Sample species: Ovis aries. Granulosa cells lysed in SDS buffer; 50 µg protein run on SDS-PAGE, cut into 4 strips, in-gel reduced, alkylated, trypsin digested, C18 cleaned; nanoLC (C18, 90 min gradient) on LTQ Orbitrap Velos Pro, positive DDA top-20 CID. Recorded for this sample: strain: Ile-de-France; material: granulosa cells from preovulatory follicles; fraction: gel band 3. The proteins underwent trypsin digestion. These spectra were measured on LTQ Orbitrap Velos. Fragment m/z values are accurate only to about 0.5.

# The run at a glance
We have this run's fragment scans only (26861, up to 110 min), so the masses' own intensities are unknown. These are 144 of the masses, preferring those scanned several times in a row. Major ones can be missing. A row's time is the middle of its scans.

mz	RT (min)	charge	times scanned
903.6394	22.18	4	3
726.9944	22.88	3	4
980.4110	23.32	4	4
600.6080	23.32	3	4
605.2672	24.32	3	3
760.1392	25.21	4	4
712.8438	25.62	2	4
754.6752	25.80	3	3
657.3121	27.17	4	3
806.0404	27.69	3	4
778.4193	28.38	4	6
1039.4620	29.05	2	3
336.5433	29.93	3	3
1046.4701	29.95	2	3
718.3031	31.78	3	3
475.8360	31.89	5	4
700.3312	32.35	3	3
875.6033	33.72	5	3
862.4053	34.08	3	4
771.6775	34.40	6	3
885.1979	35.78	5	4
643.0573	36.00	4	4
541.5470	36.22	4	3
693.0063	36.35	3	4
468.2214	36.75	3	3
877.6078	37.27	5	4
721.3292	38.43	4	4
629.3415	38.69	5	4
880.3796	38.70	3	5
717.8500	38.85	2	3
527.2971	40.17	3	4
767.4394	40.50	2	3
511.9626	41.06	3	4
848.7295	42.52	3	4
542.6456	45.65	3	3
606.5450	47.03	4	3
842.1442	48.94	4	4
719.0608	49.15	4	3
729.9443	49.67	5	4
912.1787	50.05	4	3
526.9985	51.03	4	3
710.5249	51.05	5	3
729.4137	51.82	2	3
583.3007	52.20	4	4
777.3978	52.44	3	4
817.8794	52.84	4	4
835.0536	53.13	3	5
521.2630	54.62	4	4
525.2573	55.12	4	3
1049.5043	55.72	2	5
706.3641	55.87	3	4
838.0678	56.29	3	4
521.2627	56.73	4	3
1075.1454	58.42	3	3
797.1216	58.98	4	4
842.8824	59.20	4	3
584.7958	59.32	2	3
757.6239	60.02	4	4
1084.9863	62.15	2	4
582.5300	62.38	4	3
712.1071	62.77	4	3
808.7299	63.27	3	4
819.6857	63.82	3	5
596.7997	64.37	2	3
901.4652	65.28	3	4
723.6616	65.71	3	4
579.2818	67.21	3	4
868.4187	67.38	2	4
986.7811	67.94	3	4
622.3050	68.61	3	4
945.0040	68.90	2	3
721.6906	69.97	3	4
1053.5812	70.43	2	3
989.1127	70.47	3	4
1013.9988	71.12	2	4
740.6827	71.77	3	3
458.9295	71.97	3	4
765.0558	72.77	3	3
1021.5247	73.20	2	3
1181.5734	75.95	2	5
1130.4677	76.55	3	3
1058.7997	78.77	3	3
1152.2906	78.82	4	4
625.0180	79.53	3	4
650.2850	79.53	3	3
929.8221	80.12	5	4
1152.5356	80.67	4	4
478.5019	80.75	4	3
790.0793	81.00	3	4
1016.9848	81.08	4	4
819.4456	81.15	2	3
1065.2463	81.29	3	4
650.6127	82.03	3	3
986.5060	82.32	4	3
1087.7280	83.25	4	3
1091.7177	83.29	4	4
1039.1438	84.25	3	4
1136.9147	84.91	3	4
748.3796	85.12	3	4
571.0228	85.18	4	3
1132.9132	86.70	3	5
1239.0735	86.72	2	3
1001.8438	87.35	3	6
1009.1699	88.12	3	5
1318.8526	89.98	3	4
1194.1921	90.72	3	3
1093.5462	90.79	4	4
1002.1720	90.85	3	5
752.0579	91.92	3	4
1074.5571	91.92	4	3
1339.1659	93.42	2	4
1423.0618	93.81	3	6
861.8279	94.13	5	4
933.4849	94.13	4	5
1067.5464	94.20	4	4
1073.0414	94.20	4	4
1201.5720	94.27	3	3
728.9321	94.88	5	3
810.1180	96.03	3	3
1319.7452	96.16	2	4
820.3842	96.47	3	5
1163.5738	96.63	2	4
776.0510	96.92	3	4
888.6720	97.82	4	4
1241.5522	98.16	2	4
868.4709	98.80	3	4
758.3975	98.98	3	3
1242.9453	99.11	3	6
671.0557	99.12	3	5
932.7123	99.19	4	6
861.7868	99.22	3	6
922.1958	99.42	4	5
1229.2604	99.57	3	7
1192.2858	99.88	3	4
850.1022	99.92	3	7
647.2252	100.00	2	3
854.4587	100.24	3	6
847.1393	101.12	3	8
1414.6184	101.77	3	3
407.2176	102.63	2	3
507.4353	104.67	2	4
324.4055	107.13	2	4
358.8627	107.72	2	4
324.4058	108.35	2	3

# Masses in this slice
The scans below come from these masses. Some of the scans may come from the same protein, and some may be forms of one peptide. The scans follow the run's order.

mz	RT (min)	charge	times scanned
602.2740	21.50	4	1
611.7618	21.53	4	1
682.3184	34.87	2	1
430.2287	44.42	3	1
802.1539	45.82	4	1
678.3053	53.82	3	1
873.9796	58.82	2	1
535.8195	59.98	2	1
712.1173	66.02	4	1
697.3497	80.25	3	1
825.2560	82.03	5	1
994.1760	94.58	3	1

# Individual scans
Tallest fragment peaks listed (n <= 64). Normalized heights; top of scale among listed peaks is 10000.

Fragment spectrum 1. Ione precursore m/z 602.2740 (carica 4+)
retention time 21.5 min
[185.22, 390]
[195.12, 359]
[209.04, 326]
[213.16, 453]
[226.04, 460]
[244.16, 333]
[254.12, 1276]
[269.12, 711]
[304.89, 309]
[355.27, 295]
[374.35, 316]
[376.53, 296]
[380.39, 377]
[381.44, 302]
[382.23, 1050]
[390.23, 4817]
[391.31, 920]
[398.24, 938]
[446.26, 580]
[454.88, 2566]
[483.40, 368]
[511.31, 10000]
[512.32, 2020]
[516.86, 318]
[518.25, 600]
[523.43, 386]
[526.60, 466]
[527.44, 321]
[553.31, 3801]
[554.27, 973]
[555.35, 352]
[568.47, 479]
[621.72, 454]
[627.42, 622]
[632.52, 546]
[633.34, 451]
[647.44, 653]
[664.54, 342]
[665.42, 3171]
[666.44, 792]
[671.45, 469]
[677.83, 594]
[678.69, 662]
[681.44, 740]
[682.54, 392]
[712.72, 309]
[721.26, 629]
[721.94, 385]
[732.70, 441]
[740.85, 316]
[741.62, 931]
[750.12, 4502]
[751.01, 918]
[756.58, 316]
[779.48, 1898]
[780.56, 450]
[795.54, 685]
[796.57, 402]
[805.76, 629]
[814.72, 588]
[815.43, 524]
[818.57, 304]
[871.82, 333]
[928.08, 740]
Annotation: [(254.12, "b2+"), (382.23, "b4+"), (390.23, "y3+"), (391.31, "y3+ isotope"), (398.24, "y6++"), (454.88, "b9++ or b14+++"), (511.31, "b5+"), (512.32, "b5+ isotope"), (553.31, "y4+"), (554.27, "y4+ isotope"), (665.42, "b7+"), (666.44, "b7+ isotope"), (677.83, "y11++"), (741.62, "y13-NH3++"), (750.12, "y13++"), (779.48, "b8+"), (780.56, "b8+ isotope"), (795.54, "y6+"), (796.57, "y6+ isotope")]
Best hit: RPGAEPGNEGSTAHSYNQYSQR (confident, 99%)

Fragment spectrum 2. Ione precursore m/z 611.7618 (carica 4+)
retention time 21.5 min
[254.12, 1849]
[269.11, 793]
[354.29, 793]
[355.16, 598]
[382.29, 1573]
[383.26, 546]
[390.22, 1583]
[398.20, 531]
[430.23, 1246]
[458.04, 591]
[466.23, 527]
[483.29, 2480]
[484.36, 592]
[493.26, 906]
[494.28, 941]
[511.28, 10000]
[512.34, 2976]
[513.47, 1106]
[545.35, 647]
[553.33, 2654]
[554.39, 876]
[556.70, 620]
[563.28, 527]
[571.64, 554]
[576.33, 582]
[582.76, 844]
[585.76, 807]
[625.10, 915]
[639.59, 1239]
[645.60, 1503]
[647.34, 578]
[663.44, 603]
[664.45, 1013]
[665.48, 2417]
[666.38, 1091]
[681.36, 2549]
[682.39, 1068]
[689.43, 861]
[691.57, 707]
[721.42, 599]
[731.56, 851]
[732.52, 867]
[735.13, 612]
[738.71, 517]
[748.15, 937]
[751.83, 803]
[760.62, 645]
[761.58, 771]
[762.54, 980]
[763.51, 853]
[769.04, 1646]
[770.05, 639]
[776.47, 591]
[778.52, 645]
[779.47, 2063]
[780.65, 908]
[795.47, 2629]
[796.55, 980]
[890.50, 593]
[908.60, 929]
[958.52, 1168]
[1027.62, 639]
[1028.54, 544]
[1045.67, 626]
Annotation: none
Best hit: no peptide assigned

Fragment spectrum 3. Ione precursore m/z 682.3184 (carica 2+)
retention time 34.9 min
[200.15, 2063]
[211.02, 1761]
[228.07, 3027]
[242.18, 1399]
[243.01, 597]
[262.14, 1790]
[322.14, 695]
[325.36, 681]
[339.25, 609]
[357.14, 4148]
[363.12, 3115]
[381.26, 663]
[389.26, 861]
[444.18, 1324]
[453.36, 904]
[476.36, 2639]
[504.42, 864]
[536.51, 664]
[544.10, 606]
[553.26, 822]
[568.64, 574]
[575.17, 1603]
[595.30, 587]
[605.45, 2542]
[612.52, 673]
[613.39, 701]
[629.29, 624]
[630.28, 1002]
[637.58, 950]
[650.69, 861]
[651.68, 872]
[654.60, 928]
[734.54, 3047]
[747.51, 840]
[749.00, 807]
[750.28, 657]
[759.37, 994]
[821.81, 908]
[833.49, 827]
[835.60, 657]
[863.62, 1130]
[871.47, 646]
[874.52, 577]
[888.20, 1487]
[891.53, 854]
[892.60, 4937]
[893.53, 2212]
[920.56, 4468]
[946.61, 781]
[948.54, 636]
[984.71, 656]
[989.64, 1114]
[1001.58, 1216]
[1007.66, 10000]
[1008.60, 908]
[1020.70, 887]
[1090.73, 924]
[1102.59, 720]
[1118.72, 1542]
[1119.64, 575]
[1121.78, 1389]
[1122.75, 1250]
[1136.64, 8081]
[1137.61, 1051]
Annotation: [(200.15, "a2+"), (211.02, "b2-NH3+"), (228.07, "b2+"), (262.14, "y2+"), (339.25, "b3-H2O+"), (357.14, "b3+"), (363.12, "y3+"), (444.18, "b4+"), (476.36, "y4+"), (504.42, "y9++"), (605.45, "y5+"), (612.52, "b6-H2O+"), (613.39, "b6-NH3+"), (630.28, "b6+"), (734.54, "y6+"), (759.37, "b7+"), (863.62, "y7+"), (871.47, "b8-NH3+"), (920.56, "y8+"), (989.64, "y9-H2O+"), (1001.58, "b9+"), (1007.66, "y9+"), (1008.60, "y9+ isotope"), (1102.59, "b10+"), (1136.64, "y10+"), (1137.61, "y10+ isotope")]
Best hit: NLESGEEELTSR (confident, 99%)

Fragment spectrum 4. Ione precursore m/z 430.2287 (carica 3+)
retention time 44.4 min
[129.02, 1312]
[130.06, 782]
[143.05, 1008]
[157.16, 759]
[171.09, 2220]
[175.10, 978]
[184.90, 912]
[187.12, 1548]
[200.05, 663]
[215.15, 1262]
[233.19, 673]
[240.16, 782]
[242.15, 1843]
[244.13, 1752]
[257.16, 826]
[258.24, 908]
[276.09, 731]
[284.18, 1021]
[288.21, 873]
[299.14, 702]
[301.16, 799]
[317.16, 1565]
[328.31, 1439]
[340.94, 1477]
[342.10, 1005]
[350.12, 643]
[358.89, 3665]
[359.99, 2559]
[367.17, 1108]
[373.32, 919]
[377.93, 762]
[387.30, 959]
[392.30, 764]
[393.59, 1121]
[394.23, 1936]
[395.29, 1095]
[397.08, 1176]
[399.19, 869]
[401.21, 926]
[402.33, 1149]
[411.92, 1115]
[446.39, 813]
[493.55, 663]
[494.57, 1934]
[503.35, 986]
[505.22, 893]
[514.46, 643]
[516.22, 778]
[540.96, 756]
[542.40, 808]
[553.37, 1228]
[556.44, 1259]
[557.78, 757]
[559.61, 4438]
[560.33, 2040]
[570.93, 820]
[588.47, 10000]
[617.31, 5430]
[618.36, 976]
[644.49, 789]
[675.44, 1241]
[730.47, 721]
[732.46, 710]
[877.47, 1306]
Annotation: [(171.09, "b2+"), (258.24, "y2-H2O+"), (276.09, "y2+"), (284.18, "b3+"), (394.23, "b4-H2O+"), (503.35, "y8++"), (559.61, "y9++ or b5+"), (560.33, "y4+"), (588.47, "y10++"), (617.31, "y5+"), (618.36, "y5+ isotope"), (730.47, "y6+"), (877.47, "y7+")]
Best hit: LGLQFIGM(ox)HEK (fairly confident, 95%)

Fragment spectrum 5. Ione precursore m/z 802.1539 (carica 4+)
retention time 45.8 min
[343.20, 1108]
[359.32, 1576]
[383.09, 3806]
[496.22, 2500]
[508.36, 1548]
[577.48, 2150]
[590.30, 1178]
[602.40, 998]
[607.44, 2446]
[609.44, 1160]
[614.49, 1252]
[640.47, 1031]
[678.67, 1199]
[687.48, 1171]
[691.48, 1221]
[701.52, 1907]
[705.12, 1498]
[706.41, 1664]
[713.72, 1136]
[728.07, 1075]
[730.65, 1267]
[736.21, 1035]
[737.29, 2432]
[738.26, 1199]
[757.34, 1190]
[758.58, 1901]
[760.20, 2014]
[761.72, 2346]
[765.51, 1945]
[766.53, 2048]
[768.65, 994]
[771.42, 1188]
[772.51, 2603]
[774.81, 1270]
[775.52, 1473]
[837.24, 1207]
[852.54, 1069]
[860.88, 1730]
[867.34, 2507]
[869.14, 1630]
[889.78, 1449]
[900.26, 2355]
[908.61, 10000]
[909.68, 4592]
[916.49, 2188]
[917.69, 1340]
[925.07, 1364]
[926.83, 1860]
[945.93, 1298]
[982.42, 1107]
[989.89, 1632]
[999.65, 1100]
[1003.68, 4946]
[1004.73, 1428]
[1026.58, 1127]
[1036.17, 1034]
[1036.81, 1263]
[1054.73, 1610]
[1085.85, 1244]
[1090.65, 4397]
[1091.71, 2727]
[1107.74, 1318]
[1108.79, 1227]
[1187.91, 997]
Annotation: [(359.32, "y3+"), (508.36, "b5+"), (602.40, "y5+"), (607.44, "b6+"), (701.52, "y6+"), (760.20, "b14++"), (772.51, "y7+"), (908.61, "y17-H2O++"), (916.49, "y9+"), (1003.68, "y10+"), (1090.65, "y11+"), (1091.71, "y11+ isotope")]
Best hit: ASLVHVGSRPHTEFPFSQHSSGSAVQDAIR via the M+1 peak (fairly confident, 95%)

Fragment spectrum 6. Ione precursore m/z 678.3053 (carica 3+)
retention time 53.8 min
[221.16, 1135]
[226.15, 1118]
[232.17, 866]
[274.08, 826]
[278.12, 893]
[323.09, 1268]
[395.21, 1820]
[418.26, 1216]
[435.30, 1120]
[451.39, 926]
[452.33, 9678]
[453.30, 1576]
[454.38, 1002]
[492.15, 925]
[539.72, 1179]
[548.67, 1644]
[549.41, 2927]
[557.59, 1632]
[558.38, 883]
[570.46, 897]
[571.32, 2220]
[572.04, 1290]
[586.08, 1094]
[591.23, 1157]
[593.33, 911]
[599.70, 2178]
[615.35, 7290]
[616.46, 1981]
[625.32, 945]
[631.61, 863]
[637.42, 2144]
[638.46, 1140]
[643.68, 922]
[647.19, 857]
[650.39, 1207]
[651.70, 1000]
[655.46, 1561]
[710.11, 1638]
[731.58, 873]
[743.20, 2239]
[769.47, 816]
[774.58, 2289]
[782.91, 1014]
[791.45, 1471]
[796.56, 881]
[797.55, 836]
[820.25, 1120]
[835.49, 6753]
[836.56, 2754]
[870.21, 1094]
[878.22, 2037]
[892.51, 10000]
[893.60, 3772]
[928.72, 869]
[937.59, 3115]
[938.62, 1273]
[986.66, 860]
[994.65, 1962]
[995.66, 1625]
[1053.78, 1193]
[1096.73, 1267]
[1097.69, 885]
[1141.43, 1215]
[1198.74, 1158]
Annotation: [(232.17, "y2+"), (395.21, "y3+"), (435.30, "y4-NH3+"), (452.33, "y4+"), (453.30, "y4+ isotope"), (549.41, "b4+"), (571.32, "b10++"), (615.35, "y5+"), (616.46, "y5+ isotope"), (710.11, "b13++"), (743.20, "y14++"), (774.58, "b7+"), (791.45, "b14++"), (820.25, "b15++"), (835.49, "y7+"), (836.56, "y7+ isotope"), (878.22, "y16++"), (892.51, "y8+"), (893.60, "y8+ isotope"), (937.59, "b8+"), (938.62, "b8+ isotope"), (994.65, "b9+"), (1096.73, "y10+"), (1097.69, "y10+ isotope"), (1141.43, "b10+"), (1198.74, "b11+")]
Best hit: YDNRPGAYGFGYGYGYGR (confident, 99%)

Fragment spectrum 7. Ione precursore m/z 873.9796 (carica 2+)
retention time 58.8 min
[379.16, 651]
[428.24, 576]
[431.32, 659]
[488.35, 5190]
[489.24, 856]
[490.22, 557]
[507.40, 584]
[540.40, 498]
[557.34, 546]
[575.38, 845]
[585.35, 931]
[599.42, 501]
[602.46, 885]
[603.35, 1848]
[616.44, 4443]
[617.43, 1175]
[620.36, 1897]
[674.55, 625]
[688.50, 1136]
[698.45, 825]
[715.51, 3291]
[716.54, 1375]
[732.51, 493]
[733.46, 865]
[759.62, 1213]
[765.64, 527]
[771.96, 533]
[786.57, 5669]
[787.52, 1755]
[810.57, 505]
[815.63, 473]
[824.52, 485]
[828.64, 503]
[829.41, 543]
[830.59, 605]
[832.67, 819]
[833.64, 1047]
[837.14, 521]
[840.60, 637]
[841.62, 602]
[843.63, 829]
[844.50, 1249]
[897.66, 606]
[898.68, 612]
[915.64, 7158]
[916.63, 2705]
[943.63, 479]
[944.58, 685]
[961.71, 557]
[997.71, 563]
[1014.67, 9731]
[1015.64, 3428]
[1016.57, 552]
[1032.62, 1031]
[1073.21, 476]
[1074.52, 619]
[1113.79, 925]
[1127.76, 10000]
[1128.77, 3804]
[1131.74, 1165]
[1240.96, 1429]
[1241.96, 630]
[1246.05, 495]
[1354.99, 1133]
Annotation: [(431.32, "y3+"), (488.35, "y4+"), (507.40, "b5+"), (599.42, "y5-NH3+"), (602.46, "b6-H2O+"), (603.35, "b6-NH3+"), (616.44, "y5+"), (617.43, "y5+ isotope"), (620.36, "b6+"), (698.45, "y6-NH3+"), (715.51, "y6+"), (733.46, "b7+"), (759.62, "y13++"), (786.57, "y7+"), (787.52, "y7+ isotope"), (815.63, "b8-NH3+"), (832.67, "b8+"), (897.66, "y8-H2O+"), (915.64, "y8+"), (916.63, "y8+ isotope"), (943.63, "b9-H2O+"), (944.58, "b9-NH3+"), (961.71, "b9+"), (997.71, "y9-NH3+"), (1014.67, "y9+"), (1015.64, "y9+ isotope"), (1032.62, "b10+"), (1113.79, "b11-H2O+"), (1127.76, "y10+"), (1128.77, "y10+ isotope"), (1131.74, "b11+"), (1240.96, "y11+"), (1241.96, "y11+ isotope"), (1354.99, "y12+")]
Best hit: GATYNIIVEAVKGQQR (confident, 99%)

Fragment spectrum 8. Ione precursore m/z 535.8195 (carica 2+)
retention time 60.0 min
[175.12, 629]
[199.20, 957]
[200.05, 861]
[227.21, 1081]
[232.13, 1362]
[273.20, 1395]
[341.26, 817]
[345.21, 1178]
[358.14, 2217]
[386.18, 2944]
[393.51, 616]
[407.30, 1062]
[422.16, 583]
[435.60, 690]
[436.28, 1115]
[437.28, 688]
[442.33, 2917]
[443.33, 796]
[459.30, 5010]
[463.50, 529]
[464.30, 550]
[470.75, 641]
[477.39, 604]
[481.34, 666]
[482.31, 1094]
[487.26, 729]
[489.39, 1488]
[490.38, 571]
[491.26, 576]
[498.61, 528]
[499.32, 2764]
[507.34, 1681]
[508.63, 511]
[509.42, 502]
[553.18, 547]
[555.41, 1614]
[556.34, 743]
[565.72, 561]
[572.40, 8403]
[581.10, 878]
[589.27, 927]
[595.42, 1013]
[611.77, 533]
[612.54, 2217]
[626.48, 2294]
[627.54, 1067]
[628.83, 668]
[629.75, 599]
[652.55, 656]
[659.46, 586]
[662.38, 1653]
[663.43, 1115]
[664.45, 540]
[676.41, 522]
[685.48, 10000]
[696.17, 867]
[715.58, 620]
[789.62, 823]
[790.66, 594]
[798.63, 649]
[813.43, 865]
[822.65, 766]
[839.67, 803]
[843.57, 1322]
Annotation: [(175.12, "y1+"), (232.13, "y2+"), (273.20, "b3+"), (345.21, "y3+"), (386.18, "b4+"), (459.30, "y4+"), (481.34, "b5-H2O+"), (482.31, "b5-NH3+"), (499.32, "b5+"), (507.34, "y9++"), (572.40, "y5+"), (595.42, "b6-NH3+"), (612.54, "b6+"), (685.48, "y6+"), (798.63, "y7+"), (839.67, "b8+")]
Best hit: GTNIILNLGR (confident, 99%)

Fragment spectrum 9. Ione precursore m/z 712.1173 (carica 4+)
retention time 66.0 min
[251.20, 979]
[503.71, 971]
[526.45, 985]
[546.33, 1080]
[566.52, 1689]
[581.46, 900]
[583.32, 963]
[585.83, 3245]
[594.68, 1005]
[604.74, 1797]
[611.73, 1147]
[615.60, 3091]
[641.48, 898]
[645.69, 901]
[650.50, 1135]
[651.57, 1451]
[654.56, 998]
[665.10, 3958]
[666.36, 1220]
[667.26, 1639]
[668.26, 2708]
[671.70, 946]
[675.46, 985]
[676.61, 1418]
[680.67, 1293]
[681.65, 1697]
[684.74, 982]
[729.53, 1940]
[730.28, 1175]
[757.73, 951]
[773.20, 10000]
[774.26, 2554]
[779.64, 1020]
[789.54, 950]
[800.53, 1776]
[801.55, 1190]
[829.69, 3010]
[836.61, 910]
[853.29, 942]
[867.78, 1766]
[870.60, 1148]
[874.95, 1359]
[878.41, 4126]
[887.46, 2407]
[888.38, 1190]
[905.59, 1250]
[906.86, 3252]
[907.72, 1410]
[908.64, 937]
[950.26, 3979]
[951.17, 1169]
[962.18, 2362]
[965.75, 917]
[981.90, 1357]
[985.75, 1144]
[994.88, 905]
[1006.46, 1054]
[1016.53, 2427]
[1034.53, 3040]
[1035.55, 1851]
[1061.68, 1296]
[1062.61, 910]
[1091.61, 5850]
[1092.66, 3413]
Annotation: [(546.33, "b10++"), (585.83, "y15+++"), (615.60, "y10++"), (651.57, "b12++"), (665.10, "y11++"), (729.53, "y12++"), (773.20, "y13++"), (829.69, "y14++"), (878.41, "y15++"), (887.46, "b8+"), (888.38, "b8+ isotope"), (906.86, "y16++"), (1016.53, "b9-H2O+"), (1034.53, "b9+"), (1035.55, "b9+ isotope"), (1091.61, "b10+"), (1092.66, "b10+ isotope")]
Best hit: ALEDHFSSFGPISEVVVVKDRETQR (confident, 99%)

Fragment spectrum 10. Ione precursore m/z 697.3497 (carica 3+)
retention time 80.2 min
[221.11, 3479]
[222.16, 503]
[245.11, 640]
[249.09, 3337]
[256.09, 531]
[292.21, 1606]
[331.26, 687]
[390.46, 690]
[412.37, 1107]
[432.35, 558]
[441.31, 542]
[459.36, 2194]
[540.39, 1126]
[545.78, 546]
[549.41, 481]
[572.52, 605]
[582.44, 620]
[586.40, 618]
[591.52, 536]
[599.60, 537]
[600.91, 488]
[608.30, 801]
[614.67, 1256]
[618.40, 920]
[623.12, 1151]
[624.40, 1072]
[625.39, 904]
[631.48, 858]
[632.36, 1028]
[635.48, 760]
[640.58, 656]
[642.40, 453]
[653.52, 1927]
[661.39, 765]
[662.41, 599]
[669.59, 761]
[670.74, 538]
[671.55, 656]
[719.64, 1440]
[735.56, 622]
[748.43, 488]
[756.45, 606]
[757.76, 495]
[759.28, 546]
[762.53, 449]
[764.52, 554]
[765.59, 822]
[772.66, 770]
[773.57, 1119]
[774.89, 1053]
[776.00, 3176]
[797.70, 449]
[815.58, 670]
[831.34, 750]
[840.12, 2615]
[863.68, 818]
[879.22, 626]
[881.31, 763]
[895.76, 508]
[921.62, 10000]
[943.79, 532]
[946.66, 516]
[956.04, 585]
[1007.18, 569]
Annotation: [(249.09, "b2+"), (331.26, "y3+"), (412.37, "b3+"), (432.35, "y7++"), (459.36, "y4+"), (540.39, "b4+"), (572.52, "y5+"), (614.67, "b10++"), (635.48, "b5-H2O+"), (653.52, "b5+"), (719.64, "y12++"), (735.56, "y6+"), (776.00, "y13++"), (840.12, "y14++"), (863.68, "y7+"), (921.62, "y15++")]
Best hit: TFYQIGDSWEKYLQGVR (confident, 99%)

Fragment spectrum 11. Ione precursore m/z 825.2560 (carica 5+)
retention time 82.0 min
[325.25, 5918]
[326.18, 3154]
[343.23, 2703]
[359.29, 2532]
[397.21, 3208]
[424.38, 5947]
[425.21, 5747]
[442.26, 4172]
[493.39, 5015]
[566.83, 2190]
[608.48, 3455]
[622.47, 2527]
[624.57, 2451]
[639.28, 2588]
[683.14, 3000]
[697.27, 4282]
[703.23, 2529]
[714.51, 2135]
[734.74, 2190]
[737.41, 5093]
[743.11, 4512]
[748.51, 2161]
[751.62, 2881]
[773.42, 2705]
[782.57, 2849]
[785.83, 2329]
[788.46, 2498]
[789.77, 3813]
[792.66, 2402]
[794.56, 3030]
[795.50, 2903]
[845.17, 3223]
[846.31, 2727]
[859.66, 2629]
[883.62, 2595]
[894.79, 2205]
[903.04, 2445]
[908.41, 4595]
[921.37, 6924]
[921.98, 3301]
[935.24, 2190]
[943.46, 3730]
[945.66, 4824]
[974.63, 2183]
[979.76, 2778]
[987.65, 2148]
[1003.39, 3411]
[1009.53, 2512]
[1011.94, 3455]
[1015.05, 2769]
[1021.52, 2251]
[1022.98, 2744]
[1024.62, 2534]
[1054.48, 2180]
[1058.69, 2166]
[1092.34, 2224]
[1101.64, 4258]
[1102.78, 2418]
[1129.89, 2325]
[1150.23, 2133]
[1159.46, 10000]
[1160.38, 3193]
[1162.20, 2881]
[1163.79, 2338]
Annotation: none
Best hit: not identified

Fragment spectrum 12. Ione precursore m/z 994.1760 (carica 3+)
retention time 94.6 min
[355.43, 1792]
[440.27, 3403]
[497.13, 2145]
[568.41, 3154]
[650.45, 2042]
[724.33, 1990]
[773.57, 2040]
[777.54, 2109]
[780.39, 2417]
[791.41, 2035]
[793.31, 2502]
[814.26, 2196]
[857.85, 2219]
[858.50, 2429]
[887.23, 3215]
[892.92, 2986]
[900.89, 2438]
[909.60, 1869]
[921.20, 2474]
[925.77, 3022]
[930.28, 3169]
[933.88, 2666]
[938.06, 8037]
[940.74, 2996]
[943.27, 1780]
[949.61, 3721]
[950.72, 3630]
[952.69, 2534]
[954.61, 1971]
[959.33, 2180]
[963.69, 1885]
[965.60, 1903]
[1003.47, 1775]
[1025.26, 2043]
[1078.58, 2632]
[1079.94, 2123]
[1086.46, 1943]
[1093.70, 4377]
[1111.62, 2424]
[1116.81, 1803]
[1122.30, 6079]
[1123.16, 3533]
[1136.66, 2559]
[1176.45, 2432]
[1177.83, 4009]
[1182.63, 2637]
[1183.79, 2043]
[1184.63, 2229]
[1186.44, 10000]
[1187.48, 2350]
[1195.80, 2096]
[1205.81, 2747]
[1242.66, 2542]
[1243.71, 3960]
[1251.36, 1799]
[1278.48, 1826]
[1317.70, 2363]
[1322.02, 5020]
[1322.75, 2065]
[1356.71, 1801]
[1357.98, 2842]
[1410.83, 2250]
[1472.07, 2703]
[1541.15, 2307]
Annotation: [(777.54, "b9-H2O+"), (791.41, "y21+++"), (793.31, "y14++"), (925.77, "y7+"), (1093.70, "y19++"), (1111.62, "y9+"), (1122.30, "y20++"), (1136.66, "b12+"), (1182.63, "y10+"), (1183.79, "y10+ isotope"), (1186.44, "y21++"), (1242.66, "y22++"), (1322.02, "y24++"), (1356.71, "y12+")]
Best hit: GLPASALQGDLLFLLDSSASVSHYEFSR (fairly confident, 90%)

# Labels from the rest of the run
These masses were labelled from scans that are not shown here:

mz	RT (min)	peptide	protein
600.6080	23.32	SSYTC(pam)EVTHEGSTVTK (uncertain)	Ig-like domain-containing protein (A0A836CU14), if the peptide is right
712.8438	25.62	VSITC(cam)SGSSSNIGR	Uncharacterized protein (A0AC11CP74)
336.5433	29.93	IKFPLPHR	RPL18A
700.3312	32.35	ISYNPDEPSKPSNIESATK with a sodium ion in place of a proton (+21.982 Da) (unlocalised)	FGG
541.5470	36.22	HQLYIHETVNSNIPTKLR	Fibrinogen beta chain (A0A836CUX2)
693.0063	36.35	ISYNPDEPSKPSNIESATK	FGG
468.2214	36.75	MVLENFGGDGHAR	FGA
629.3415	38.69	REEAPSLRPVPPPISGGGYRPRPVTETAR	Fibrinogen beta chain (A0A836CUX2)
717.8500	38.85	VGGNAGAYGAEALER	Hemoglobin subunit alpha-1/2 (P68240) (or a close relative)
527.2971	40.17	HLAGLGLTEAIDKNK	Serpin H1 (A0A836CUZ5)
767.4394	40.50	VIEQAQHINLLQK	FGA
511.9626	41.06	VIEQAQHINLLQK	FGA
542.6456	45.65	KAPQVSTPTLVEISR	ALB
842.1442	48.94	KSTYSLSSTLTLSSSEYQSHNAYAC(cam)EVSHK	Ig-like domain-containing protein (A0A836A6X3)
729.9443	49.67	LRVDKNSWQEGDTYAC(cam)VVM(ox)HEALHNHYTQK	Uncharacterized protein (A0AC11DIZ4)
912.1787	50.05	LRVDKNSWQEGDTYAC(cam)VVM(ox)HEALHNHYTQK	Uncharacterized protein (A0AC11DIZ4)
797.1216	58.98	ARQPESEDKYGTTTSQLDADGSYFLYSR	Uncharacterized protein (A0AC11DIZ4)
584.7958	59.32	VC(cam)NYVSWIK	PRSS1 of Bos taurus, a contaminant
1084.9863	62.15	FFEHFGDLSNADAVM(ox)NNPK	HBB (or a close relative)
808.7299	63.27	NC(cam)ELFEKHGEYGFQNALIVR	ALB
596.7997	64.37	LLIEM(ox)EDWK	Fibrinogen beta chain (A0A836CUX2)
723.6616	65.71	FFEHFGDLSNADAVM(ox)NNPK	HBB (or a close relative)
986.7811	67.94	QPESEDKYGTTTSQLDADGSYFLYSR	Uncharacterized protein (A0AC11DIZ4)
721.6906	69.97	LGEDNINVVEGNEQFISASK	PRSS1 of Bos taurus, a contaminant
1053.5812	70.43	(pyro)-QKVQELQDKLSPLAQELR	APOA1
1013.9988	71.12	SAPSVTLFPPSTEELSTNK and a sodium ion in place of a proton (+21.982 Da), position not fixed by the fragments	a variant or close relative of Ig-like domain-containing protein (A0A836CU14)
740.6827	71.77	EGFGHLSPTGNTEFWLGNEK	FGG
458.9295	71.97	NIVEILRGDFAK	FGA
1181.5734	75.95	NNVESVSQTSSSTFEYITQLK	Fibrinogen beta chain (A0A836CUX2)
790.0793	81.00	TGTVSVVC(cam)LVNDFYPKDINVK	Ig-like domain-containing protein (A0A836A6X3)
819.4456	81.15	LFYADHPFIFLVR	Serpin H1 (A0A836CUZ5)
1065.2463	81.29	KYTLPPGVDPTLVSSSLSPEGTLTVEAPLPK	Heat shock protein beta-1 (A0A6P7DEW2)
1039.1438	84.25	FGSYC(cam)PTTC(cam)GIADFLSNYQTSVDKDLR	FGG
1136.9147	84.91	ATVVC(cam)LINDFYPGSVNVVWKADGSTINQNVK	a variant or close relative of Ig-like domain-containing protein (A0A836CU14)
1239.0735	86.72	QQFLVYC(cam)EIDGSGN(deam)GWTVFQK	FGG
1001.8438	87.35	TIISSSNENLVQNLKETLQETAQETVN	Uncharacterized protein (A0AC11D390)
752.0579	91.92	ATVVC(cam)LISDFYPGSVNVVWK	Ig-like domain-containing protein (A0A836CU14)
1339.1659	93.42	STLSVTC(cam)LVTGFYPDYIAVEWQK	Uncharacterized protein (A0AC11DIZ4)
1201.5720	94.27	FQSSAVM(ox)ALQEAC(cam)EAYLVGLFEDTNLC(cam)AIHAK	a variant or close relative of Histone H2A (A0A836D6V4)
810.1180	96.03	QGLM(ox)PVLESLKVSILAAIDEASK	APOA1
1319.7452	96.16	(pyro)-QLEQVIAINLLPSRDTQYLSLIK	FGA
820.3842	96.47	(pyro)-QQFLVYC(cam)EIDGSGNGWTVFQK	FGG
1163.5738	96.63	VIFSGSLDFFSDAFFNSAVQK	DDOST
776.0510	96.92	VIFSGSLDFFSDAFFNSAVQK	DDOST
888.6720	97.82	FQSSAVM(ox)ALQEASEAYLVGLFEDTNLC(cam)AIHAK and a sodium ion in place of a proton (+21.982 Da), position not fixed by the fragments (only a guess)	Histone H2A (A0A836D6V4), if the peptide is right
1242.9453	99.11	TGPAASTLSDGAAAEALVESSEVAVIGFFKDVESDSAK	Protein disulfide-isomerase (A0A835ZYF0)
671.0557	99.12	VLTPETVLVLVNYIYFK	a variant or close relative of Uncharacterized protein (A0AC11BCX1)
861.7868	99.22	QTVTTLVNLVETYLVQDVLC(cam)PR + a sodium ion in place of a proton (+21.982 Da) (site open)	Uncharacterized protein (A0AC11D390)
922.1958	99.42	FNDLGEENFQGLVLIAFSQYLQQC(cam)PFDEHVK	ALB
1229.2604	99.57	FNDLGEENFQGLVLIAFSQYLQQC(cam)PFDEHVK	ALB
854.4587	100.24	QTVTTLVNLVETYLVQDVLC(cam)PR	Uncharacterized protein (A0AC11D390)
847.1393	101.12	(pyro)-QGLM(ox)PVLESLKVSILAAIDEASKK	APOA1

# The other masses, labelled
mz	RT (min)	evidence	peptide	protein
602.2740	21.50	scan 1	RPGAEPGNEGSTAHSYNQYSQR	FN1
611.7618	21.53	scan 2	not assigned	-
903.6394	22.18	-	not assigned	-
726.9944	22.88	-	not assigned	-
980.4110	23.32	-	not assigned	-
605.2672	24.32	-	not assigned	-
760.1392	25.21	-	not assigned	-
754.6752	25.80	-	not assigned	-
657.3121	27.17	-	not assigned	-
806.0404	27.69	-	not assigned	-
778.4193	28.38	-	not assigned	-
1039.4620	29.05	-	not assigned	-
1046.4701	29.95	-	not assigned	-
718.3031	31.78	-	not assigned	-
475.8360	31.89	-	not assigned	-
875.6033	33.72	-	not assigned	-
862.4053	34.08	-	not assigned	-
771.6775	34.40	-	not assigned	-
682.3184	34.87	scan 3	NLESGEEELTSR	Serine/threonine-protein phosphatase PGAM5, mitochondrial (A0A6P7D163)
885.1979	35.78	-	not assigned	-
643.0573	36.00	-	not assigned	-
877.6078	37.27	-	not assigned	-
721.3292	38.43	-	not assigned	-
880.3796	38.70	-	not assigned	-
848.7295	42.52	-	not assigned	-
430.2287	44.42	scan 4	LGLQFIGM(ox)HEK	CYP19A1
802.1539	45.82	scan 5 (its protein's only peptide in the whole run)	ASLVHVGSRPHTEFPFSQHSSGSAVQDAIR via the M+1 peak	von Willebrand factor A domain-containing protein 1 (A0A6P7ENN4) (rests on one peptide)
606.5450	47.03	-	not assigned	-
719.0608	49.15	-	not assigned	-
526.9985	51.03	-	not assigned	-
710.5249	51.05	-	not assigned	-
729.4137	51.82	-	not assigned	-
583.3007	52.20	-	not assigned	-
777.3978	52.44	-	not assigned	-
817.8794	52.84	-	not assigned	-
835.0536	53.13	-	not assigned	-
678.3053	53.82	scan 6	YDNRPGAYGFGYGYGYGR	RBM3
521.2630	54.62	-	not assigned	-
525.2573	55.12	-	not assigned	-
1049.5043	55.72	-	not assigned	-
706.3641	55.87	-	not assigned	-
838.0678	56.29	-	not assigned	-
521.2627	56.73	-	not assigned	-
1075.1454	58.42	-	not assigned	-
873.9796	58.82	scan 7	GATYNIIVEAVKGQQR	FN1
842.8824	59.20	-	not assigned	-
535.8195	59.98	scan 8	GTNIILNLGR	CYP19A1
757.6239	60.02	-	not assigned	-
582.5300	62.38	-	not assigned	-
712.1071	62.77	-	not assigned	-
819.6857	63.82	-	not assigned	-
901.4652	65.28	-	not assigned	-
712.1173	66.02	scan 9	ALEDHFSSFGPISEVVVVKDRETQR	RBM3
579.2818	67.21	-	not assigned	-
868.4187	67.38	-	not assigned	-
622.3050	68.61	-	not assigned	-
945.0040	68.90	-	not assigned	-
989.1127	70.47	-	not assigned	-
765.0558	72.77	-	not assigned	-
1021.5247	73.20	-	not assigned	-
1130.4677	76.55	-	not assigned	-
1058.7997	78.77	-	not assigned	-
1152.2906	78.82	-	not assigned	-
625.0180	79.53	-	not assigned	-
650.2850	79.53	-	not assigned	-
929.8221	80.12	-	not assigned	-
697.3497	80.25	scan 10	TFYQIGDSWEKYLQGVR	FN1
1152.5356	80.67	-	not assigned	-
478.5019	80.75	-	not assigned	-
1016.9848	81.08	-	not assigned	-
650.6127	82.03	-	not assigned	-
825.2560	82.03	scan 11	not assigned	-
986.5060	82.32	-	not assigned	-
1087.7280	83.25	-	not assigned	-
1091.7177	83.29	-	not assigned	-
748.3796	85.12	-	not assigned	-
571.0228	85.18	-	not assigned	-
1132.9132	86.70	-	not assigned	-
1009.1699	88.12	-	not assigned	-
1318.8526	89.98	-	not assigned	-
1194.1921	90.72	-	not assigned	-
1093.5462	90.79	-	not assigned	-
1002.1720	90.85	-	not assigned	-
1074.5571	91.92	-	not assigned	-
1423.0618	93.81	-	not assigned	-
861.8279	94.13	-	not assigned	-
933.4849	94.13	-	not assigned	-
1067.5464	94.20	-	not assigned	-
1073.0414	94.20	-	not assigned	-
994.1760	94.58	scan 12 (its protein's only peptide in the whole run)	GLPASALQGDLLFLLDSSASVSHYEFSR	von Willebrand factor A domain-containing protein 1 (A0A6P7ENN4) (rests on one peptide)
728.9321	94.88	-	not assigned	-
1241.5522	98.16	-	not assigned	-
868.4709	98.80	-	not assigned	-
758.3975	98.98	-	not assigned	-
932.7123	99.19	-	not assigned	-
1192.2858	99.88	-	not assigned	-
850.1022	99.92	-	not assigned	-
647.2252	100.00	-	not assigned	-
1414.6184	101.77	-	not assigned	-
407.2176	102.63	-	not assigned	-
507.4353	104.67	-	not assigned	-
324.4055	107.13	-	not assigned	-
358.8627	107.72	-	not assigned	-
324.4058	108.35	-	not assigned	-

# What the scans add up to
- Scans 1, 7 and 10: 3 peptides of Fibronectin 1 (FN1, A0AC11CPA5). These scans cover residues 569-585, 2257-2272 and 2427-2448 of its 2478 residues.
- Scans 4 and 8: 2 peptides of Aromatase (CYP19A1, Q9XS28). These scans cover residues 120-130 and 391-400 of its 503 residues.
- Scans 5 and 12: 2 peptides of von Willebrand factor A domain-containing protein 1 (JEQ12_003822, A0A6P7ENN4). These scans cover residues 23-50 and 71-100 of its 413 residues.
- Scans 6 and 9: 2 peptides of RNA binding motif protein 3 (RBM3, A0AC11C6U2). These scans cover residues 21-45 and 121-138 of its 164 residues.